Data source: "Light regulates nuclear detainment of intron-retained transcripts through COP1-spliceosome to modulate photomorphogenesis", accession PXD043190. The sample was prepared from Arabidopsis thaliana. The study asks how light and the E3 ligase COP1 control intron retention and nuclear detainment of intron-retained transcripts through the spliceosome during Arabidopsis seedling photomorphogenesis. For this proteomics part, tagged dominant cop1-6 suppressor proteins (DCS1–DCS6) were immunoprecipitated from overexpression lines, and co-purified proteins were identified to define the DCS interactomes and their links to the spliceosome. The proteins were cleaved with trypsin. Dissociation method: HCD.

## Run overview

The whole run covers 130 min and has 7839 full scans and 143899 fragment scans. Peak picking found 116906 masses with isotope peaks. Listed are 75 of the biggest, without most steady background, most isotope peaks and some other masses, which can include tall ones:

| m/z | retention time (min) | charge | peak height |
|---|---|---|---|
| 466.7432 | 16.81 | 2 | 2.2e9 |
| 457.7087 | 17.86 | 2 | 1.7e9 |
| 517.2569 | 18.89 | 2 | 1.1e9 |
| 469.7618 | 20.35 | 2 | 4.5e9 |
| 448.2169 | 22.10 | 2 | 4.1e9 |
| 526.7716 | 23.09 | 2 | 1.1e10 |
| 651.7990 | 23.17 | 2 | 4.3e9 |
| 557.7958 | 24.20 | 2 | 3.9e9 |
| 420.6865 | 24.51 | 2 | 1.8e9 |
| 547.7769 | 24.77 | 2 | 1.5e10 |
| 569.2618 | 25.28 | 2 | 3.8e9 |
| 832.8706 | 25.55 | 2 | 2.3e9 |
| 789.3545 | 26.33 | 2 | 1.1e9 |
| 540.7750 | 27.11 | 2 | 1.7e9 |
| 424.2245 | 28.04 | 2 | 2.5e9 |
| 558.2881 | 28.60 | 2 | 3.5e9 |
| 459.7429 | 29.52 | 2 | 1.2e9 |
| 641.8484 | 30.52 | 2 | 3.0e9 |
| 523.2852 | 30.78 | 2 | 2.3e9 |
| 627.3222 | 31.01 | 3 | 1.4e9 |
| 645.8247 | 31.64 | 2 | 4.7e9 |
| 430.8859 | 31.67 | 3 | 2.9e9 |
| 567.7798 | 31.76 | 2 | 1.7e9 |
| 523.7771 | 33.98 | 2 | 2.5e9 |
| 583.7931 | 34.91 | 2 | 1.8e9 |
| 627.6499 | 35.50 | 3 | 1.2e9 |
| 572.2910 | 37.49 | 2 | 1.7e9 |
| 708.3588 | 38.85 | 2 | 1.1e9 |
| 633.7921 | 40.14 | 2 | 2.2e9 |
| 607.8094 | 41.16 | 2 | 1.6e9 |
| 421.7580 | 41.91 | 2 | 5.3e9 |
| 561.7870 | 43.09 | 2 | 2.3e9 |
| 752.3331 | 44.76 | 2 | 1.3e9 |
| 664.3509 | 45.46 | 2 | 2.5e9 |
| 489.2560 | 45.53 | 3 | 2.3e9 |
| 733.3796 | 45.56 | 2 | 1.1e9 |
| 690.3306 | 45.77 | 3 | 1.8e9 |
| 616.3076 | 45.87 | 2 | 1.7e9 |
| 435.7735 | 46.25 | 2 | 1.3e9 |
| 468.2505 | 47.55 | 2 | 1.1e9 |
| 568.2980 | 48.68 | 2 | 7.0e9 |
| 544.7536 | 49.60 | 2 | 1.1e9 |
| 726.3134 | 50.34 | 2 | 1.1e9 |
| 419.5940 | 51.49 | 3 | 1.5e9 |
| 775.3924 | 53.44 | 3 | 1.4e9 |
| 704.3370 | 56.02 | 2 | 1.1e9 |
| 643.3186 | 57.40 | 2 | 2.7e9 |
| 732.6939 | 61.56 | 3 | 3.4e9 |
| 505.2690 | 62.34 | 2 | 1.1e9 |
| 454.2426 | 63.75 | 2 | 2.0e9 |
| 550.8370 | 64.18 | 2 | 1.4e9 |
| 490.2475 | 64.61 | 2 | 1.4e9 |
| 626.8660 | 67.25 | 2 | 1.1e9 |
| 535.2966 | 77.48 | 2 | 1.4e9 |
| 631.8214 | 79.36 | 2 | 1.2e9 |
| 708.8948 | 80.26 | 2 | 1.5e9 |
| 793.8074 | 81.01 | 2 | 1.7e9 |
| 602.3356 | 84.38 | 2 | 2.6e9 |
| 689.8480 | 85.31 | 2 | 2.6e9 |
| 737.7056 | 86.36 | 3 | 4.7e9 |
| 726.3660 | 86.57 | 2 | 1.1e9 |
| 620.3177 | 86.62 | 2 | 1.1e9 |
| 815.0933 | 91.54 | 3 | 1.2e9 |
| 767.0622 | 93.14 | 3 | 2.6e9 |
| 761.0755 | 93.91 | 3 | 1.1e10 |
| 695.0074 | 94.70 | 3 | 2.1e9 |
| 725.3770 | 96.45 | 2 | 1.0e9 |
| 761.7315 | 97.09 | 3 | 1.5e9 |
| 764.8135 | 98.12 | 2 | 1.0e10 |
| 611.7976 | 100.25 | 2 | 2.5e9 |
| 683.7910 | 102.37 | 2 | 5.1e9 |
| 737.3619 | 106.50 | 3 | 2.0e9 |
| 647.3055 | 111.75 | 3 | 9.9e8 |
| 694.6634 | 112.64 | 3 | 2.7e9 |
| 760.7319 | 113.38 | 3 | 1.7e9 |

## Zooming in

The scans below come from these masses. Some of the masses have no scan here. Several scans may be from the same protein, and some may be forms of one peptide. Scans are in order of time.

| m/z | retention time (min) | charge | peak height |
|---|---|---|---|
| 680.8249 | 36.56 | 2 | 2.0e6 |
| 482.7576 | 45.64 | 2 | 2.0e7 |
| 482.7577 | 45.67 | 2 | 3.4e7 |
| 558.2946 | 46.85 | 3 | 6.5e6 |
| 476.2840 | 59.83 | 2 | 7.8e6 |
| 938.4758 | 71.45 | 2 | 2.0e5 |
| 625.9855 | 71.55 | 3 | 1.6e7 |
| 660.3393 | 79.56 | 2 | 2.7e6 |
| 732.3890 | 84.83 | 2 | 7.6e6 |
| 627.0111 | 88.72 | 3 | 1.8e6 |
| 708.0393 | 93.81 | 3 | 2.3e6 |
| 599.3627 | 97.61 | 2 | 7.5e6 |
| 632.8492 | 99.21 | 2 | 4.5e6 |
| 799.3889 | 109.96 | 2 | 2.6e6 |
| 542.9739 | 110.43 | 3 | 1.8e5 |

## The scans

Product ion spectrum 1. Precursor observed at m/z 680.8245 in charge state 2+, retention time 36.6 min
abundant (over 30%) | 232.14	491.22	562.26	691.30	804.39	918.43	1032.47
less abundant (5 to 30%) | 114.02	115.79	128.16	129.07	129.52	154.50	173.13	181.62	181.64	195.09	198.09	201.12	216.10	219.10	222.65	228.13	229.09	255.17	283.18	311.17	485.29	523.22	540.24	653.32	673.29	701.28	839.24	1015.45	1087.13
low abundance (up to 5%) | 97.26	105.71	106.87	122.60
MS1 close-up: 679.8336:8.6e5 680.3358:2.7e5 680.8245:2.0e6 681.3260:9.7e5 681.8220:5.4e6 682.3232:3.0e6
Best candidate: GASINNLEAGSDGR [99%]
Ions assigned: 129.07 b(2); 173.13 internal-SI-CO; 198.09 b(3)-H2O; 201.12 internal-SI; 216.10 b(3); 228.13 internal-IN; 229.09 internal-NN; 232.14 y(2); 311.17 b(4)-H2O; 491.22 y(5); 540.24 b(6)-NH3; 562.26 y(6); 673.29 y(7)-H2O; 691.30 y(7); 804.39 y(8); 918.43 y(9); 1015.45 y(10)-NH3; 1032.47 y(10)

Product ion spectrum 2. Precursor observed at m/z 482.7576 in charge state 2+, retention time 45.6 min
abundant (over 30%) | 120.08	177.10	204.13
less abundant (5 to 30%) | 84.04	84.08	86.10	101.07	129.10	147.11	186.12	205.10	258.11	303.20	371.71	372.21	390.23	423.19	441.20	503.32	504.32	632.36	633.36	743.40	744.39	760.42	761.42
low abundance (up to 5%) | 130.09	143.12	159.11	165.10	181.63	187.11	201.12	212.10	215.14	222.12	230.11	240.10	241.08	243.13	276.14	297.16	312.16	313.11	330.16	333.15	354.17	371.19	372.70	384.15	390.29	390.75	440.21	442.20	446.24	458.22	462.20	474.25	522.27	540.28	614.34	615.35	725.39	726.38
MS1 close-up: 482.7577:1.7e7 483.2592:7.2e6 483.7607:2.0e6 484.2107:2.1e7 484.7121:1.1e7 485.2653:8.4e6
Best candidate: GFQEISVGK [99%]
Ions assigned: 84.04 immonium E-H2O; 84.08 immonium K-NH3; 86.10 immonium L/I; 101.07 immonium Q; 120.08 immonium F; 129.10 y(1)-H2O; 130.09 y(1)-NH3; 147.11 y(1); 177.10 a(2); 186.12 y(2)-H2O; 187.11 y(2)-NH3; 201.12 internal-IS; 204.13 y(2); 205.10 b(2); 215.14 internal-EI-CO; 230.11 internal-QE-CO; 240.10 internal-QE-H2O; 243.13 internal-EI; 258.11 internal-QE; 276.14 internal-FQ; 303.20 y(3); 312.16 internal-EIS-H2O; 330.16 internal-EIS; 333.15 b(3); 371.19 internal-QEI; 371.71 y(7)-H2O++; 390.23 y(4); 458.22 internal-QEIS; 462.20 b(4); 503.32 y(5); 632.36 y(6); 743.40 y(7)-NH3; 760.42 y(7)

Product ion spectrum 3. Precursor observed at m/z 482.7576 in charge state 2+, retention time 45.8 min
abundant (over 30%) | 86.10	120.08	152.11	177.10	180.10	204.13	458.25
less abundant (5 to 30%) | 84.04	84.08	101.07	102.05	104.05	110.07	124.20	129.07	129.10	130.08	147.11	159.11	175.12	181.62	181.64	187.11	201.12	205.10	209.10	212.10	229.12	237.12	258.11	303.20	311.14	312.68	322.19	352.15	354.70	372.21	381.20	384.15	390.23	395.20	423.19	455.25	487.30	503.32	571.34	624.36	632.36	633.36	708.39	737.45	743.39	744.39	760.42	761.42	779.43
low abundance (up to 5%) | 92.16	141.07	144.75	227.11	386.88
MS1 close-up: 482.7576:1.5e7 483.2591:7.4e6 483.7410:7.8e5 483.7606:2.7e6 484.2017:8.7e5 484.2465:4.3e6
Same precursor as scan 2 and at about the same time. Shared peaks include that scan's b(2), y(1), y(2), y(3), y(4), y(5), y(6) and y(7).
Best candidate: GFQEISVGK [99%]
Ions assigned: 84.04 immonium E-H2O; 84.08 immonium K-NH3; 86.10 immonium L/I; 101.07 immonium Q; 102.05 immonium E; 120.08 immonium F; 129.10 y(1)-H2O; 130.08 y(1)-NH3; 147.11 y(1); 177.10 a(2); 187.11 y(2)-NH3; 204.13 y(2); 205.10 b(2); 303.20 y(3); 390.23 y(4); 503.32 y(5); 632.36 y(6); 743.39 y(7)-NH3; 760.42 y(7)

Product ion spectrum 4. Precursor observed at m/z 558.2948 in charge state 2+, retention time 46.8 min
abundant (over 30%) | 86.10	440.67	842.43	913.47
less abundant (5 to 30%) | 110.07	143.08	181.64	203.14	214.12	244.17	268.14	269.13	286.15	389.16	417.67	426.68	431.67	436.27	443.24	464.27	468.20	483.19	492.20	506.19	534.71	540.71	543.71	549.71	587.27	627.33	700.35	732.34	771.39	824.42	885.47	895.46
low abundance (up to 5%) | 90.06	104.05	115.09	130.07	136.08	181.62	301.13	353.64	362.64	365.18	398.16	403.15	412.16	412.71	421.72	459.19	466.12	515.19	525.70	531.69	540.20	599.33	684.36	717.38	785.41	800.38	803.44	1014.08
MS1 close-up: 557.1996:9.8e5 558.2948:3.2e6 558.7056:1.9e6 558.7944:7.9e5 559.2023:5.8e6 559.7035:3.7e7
Best candidate: AAAIHYGTGAIA [99%]
Ions assigned: 86.10 immonium L/I; 90.06 y(1); 110.07 immonium H; 115.09 a(2); 136.08 immonium Y; 143.08 b(2); 203.14 y(2); 214.12 b(3); 301.13 internal-HY; 412.71 b(9)-H2O++; 421.72 b(9)++; 436.27 a(5); 464.27 b(5); 627.33 b(6); 684.36 b(7); 771.39 y(8)-H2O; 785.41 b(8); 824.42 b(9)-H2O; 842.43 b(9); 885.47 a(10); 895.46 b(10)-H2O; 913.47 b(10)

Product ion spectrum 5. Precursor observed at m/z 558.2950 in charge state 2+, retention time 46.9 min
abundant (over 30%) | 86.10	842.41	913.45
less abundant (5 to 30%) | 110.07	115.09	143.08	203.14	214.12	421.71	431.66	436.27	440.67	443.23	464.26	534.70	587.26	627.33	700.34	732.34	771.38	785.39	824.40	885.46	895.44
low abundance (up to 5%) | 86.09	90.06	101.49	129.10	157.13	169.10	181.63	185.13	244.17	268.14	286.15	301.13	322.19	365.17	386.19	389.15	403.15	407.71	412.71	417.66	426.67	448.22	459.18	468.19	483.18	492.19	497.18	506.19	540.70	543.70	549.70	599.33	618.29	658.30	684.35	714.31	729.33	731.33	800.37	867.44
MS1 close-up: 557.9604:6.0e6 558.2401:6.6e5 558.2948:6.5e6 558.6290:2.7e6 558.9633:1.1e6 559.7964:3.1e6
The same precursor as scan 4 and at about the same time. The peaks in common include scan 4's b(6), b(7), b(8), b(9), b(9)++, b(10), y(1) and y(2).
Best candidate: AAAIHYGTGAIA [99%]
Ions assigned: 86.10 immonium L/I; 90.06 y(1); 110.07 immonium H; 115.09 a(2); 143.08 b(2); 185.13 y(2)-H2O; 203.14 y(2); 214.12 b(3); 301.13 internal-HY; 322.19 internal-AIH; 386.19 y(8)-H2O++; 412.71 b(9)-H2O++; 421.71 b(9)++; 436.27 a(5); 448.22 b(10)-H2O++; 464.26 b(5); 599.33 a(6); 627.33 b(6); 684.35 b(7); 771.38 y(8)-H2O; 785.39 b(8); 824.40 b(9)-H2O; 842.41 b(9); 885.46 a(10); 895.44 b(10)-H2O; 913.45 b(10)

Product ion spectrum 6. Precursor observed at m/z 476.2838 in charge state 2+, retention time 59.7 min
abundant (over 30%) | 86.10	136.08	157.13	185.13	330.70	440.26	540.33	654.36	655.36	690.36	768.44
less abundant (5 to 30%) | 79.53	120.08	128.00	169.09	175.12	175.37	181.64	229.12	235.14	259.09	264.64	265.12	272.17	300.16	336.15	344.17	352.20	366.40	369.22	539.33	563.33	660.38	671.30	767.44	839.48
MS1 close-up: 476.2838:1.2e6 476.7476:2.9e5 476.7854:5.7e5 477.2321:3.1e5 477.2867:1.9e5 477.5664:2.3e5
Best candidate: IALDVAPPR [99%]
Ions assigned: 86.10 immonium L/I; 157.13 a(2); 175.12 y(1); 185.13 b(2); 229.12 internal-LD; 272.17 y(2); 300.16 internal-ALD; 352.20 y(3)-NH3; 369.22 y(3); 440.26 y(4); 539.33 y(5); 654.36 y(6); 767.44 y(7)

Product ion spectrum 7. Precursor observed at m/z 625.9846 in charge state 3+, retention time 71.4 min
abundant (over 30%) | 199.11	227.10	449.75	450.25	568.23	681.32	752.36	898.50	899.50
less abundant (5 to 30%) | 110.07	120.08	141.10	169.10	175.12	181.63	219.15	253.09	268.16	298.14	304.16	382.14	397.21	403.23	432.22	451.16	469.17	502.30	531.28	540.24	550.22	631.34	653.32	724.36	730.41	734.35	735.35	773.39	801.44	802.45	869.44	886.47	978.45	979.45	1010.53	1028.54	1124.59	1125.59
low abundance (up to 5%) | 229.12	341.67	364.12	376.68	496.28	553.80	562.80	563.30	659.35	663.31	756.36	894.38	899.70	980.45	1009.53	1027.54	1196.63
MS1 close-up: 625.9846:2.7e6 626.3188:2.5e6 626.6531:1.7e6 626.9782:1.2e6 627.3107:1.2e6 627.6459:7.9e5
Best candidate: HDESVIAPEPAVEVVER [99%]
Ions assigned: 110.07 immonium H; 141.10 internal-AP-CO; 169.10 internal-AP; 175.12 y(1); 199.11 internal-PE-CO; 227.10 internal-PE; 229.12 internal-VE; 253.09 b(2); 268.16 internal-PAV; 298.14 internal-APE; 304.16 y(2); 364.12 b(3)-H2O; 376.68 b(7)++; 382.14 b(3); 397.21 internal-EPAV; 403.23 y(3); 449.75 y(8)++; 451.16 b(4)-H2O; 469.17 b(4); 496.28 internal-PAVEV; 502.30 y(4); 540.24 a(5); 550.22 b(5)-H2O; 562.80 y(10)++; 563.30 y(10)++ isotope; 568.23 b(5); 631.34 y(5); 663.31 b(6)-H2O; 681.32 b(6); 724.36 a(7); 730.41 y(6); 752.36 b(7); 801.44 y(7); 898.50 y(8); 978.45 b(9); 1009.53 y(9)-H2O; 1027.54 y(9); 1124.59 y(10)

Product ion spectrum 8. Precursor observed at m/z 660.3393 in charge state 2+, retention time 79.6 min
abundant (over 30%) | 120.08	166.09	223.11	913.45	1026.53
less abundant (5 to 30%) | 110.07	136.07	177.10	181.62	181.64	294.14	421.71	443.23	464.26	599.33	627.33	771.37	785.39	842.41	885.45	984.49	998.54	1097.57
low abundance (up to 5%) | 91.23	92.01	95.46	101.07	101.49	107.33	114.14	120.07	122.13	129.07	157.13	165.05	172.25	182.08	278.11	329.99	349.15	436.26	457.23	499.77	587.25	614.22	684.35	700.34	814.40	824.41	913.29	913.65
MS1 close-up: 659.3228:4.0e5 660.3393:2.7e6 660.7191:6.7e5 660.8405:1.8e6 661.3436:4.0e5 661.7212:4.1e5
Compared with scan 5, this peptide measures about 204.09 Da heavier. Shared peaks include scan 5's b(5), b(6), b(7), b(8), b(9), b(9)++ and b(10). Moved by the same mass: scan 5's y(1) to 294.14 (y(3) here).
Best candidate: AAAIHYGTGAIAGF [99%]
Ions assigned: 101.07 internal-GA-CO; 110.07 immonium H; 120.08 immonium F; 129.07 internal-GA; 136.07 immonium Y; 166.09 y(1); 223.11 y(2); 294.14 y(3); 421.71 b(9)++; 436.26 a(5); 457.23 b(10)++; 464.26 b(5); 599.33 a(6); 627.33 b(6); 684.35 b(7); 785.39 b(8); 824.41 b(9)-H2O; 842.41 b(9); 885.45 a(10); 913.45 b(10); 998.54 a(11); 1026.53 b(11); 1097.57 b(12)

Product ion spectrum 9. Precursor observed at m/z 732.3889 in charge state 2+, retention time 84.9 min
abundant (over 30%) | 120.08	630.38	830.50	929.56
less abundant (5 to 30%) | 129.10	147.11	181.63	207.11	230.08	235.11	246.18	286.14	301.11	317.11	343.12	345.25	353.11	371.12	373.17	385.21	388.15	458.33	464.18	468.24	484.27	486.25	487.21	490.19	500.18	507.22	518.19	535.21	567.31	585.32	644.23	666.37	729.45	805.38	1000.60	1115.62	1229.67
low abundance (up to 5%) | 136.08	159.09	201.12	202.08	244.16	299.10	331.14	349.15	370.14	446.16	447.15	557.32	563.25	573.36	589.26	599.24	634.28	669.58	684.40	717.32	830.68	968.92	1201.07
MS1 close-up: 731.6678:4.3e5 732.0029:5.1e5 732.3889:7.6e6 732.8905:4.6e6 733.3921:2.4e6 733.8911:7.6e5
Best candidate: FSNDAVTVGDLVVK [99%]
Ions assigned: 120.08 immonium F; 129.10 y(1)-H2O; 147.11 y(1); 201.12 internal-VT; 202.08 internal-SN; 207.11 a(2); 230.08 internal-ND; 235.11 b(2); 246.18 y(2); 286.14 internal-DAV; 299.10 internal-SND-H2O; 301.11 internal-NDA; 317.11 internal-SND; 331.14 b(3)-H2O; 345.25 y(3); 349.15 b(3); 373.17 internal-TVGD; 385.21 internal-VGDL; 388.15 internal-SNDA; 446.16 b(4)-H2O; 447.15 b(4)-NH3; 458.33 y(4); 464.18 b(4); 507.22 a(5); 518.19 b(5)-NH3; 535.21 b(5); 573.36 y(5); 630.38 y(6); 634.28 b(6); 717.32 b(7)-H2O; 729.45 y(7); 830.50 y(8); 929.56 y(9); 1000.60 y(10); 1115.62 y(11); 1229.67 y(12)

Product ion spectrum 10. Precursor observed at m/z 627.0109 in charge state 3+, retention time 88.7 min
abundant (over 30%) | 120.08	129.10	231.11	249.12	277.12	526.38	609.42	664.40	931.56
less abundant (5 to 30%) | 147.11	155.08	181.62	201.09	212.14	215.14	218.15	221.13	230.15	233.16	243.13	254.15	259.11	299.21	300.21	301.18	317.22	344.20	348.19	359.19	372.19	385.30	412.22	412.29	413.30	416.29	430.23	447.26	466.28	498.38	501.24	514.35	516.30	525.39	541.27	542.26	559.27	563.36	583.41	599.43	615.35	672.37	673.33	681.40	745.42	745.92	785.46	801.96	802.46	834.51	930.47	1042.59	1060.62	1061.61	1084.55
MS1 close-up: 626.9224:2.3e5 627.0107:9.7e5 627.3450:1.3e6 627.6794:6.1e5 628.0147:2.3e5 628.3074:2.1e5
Best candidate: EFIEATKEPGITFVVAK [99%]
Ions assigned: 120.08 immonium F; 129.10 y(1)-H2O; 147.11 y(1); 155.08 internal-PG; 201.09 internal-EA; 212.14 internal-TK-H2O; 215.14 internal-IT; 218.15 y(2); 230.15 internal-TK; 243.13 internal-IE; 249.12 a(2); 259.11 b(2)-H2O; 277.12 b(2); 299.21 y(3)-H2O; 317.22 y(3); 348.19 internal-TFV; 359.19 internal-TKE; 372.19 b(3)-H2O; 412.22 internal-KEPG; 416.29 y(4); 430.23 internal-EATK; 447.26 internal-TFVV; 466.28 y(9)++; 501.24 b(4)-H2O; 563.36 y(5); 615.35 internal-PGITFV; 664.40 y(6); 745.42 y(14)++; 745.92 y(14)++ isotope; 801.96 y(15)++; 802.46 y(15)++ isotope; 834.51 y(8); 931.56 y(9); 1042.59 y(10)-H2O

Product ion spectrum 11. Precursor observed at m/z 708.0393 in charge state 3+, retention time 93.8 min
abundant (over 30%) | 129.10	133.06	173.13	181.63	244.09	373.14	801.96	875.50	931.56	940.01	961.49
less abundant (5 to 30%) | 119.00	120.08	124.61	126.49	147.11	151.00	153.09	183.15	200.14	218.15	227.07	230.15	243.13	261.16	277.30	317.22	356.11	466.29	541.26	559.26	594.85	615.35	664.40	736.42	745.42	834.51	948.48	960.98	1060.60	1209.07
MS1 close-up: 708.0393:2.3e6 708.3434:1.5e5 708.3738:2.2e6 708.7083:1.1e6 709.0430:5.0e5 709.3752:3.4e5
Against scan 10, the neutral mass is about 243.09 Da heavier. Recurring here: scan 10's y(2), y(3), y(6), y(8), y(9), y(9)++, y(14)++ and y(15)++.
Best candidate: DQEFIEATKEPGITFVVAK [99%]
Ions assigned: 120.08 immonium F; 129.10 y(1)-H2O; 147.11 y(1); 200.14 y(2)-H2O; 218.15 y(2); 227.07 b(2)-NH3; 230.15 internal-TK; 243.13 internal-IE; 244.09 b(2); 261.16 internal-FI; 317.22 y(3); 356.11 b(3)-NH3; 373.14 b(3); 466.29 y(9)++; 594.85 y(11)++; 615.35 internal-PGITFV; 664.40 y(6); 736.42 y(14)-H2O++; 745.42 y(14)++; 801.96 y(15)++; 834.51 y(8); 875.50 y(16)++; 931.56 y(9); 940.01 y(17)++; 1060.60 y(10)

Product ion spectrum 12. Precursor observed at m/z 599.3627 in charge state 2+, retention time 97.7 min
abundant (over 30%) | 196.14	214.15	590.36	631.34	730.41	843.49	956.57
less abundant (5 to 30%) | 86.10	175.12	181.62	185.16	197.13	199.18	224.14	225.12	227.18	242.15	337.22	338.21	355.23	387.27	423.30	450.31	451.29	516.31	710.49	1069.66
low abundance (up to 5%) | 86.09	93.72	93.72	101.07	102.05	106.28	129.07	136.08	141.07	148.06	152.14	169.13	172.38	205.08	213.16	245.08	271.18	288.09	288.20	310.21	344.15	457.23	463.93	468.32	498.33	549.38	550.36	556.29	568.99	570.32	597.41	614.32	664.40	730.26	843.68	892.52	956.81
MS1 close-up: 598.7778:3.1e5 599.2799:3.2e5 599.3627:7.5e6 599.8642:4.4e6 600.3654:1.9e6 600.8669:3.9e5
Best candidate: QLLLVDEVIR [99%]
Ions assigned: 86.10 immonium L/I; 101.07 a(1); 102.05 immonium E; 175.12 y(1); 185.16 internal-LV-CO; 199.18 internal-LL-CO; 213.16 internal-LV; 214.15 a(2); 224.14 b(2)-H2O; 225.12 b(2)-NH3; 227.18 internal-LL; 242.15 b(2); 245.08 internal-DE; 271.18 y(2)-NH3; 288.20 y(2); 337.22 b(3)-H2O; 338.21 b(3)-NH3; 344.15 internal-VDE; 355.23 b(3); 387.27 y(3); 450.31 b(4)-H2O; 451.29 b(4)-NH3; 457.23 internal-LVDE; 468.32 b(4); 516.31 y(4); 549.38 b(5)-H2O; 550.36 b(5)-NH3; 590.36 precursor-H2O++; 631.34 y(5); 664.40 b(6)-H2O; 730.41 y(6); 843.49 y(7); 892.52 b(8)-H2O; 956.57 y(8); 1069.66 y(9)

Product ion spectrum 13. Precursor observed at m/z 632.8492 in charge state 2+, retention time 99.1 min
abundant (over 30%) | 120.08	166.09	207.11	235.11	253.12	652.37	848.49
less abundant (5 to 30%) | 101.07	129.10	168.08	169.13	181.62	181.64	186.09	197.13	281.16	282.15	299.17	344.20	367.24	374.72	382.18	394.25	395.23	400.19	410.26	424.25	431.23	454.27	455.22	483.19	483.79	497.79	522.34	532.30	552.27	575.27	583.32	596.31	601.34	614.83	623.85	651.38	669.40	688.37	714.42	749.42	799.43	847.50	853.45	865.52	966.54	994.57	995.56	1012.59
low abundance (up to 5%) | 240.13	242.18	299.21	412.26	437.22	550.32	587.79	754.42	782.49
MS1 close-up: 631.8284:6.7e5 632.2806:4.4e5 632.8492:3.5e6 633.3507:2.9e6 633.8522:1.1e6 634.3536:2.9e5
Best candidate: QGLIKEPVFSF [99%]
Ions assigned: 101.07 a(1); 120.08 immonium F; 166.09 y(1); 168.08 b(2)-H2O; 169.13 internal-PV-CO; 186.09 b(2); 197.13 internal-PV; 235.11 y(2)-H2O; 253.12 y(2); 281.16 b(3)-H2O; 282.15 b(3)-NH3; 299.17 b(3); 344.20 internal-PVF; 374.72 b(7)-H2O++; 382.18 y(3)-H2O; 394.25 b(4)-H2O; 395.23 b(4)-NH3; 400.19 y(3); 412.26 b(4); 424.25 b(8)-H2O++; 454.27 internal-KEPV; 497.79 b(9)-H2O++; 522.34 b(5)-H2O; 550.32 b(10)++; 596.31 y(5); 623.85 precursor-H2O++; 651.38 b(6)-H2O; 652.37 b(6)-NH3; 669.40 b(6); 749.42 b(7)-NH3; 847.50 b(8)-H2O; 848.49 b(8)-NH3; 853.45 y(7); 865.52 b(8); 966.54 y(8); 994.57 b(9)-H2O; 995.56 b(9)-NH3; 1012.59 b(9)

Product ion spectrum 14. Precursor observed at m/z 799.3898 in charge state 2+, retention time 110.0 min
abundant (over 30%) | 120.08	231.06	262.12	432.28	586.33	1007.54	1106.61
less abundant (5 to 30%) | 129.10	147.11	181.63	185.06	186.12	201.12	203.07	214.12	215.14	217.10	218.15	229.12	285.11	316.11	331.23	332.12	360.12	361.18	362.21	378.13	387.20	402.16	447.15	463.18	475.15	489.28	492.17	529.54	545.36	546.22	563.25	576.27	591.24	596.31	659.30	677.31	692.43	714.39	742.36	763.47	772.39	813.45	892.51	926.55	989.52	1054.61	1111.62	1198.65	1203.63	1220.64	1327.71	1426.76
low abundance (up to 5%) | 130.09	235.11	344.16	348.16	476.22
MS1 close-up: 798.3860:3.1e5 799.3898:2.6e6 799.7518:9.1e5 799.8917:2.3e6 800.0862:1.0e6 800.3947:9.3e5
Best candidate: DDFNVDEAFLTIAK [99%]
Ions assigned: 120.08 immonium F; 129.10 y(1)-H2O; 130.09 y(1)-NH3; 147.11 y(1); 186.12 internal-NV-CO; 201.12 y(2)-NH3; 203.07 a(2); 214.12 internal-NV; 215.14 internal-LT; 218.15 y(2); 231.06 b(2); 262.12 internal-FN; 316.11 internal-DEA; 331.23 y(3); 348.16 internal-EAF; 360.12 b(3)-H2O; 362.21 internal-FLT; 378.13 b(3); 432.28 y(4); 463.18 internal-DEAF; 475.15 b(4)-NH3; 476.22 internal-DFNV; 492.17 b(4); 545.36 y(5); 563.25 a(5); 591.24 b(5); 692.43 y(6); 763.47 y(7); 892.51 y(8); 989.52 y(9)-H2O; 1007.54 y(9); 1106.61 y(10); 1203.63 y(11)-NH3; 1220.64 y(11)

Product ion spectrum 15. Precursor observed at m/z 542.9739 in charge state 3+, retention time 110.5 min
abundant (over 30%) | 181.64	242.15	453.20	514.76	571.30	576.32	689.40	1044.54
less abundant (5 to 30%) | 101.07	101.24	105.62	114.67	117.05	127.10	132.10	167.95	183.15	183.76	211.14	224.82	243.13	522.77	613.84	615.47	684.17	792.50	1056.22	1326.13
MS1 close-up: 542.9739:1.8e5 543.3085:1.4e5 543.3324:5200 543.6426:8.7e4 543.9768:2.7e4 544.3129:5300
Best candidate: IPEVHIPEEPILQL [65%]; else IPEVHIPEEPLLQL [25%]
Ions assigned, assuming the first: 101.07 immonium Q; 132.10 y(1); 183.15 a(2); 211.14 b(2); 242.15 y(2)-H2O; 243.13 y(2)-NH3; 453.20 internal-PEEP; 522.77 b(9)++; 571.30 b(10)++; 576.32 b(5); 689.40 b(6); 1044.54 b(9)

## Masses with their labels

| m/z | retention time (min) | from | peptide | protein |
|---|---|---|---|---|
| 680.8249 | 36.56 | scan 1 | GASINNLEAGSDGR | MDAR5 |
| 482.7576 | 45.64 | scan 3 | GFQEISVGK | APA1 |
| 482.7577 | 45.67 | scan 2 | GFQEISVGK | APA1 |
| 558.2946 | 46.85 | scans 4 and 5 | AAAIHYGTGAIA | APA1 |
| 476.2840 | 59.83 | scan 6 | IALDVAPPR | APA1 |
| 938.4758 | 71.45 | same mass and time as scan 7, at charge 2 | HDESVIAPEPAVEVVER | RTNLB1 |
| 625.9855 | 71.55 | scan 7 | HDESVIAPEPAVEVVER | RTNLB1 |
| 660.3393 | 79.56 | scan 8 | AAAIHYGTGAIAGF | APA1 |
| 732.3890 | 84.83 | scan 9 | FSNDAVTVGDLVVK | APA1 |
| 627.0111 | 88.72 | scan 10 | EFIEATKEPGITFVVAK | APA1 |
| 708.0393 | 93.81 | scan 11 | DQEFIEATKEPGITFVVAK | APA1 |
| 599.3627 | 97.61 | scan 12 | QLLLVDEVIR | CCT6A (or a close relative) |
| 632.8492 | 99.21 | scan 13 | QGLIKEPVFSF | APA1 |
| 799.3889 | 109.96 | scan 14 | DDFNVDEAFLTIAK | RABG3A |
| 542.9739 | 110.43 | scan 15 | IPEVHIPEEPILQL (I or L uncertain) | RTNLB1 (or a close relative) |

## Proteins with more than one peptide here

- Scans 2, 3, 4, 5, 6, 8, 9, 10, 11 and 13: 8 peptides of Aspartic proteinase A1 (APA1, O65390). These scans cover residues 139-185, 193-201, 212-222 and 467-475 of its 506 residues.
- Scans 7 and 15: 2 peptides of Reticulon-like protein B1 (RTNLB1, Q9SUR3). These scans cover residues 7-23 and 154-167 of its 275 residues. 1 of the peptides could also come from a close relative.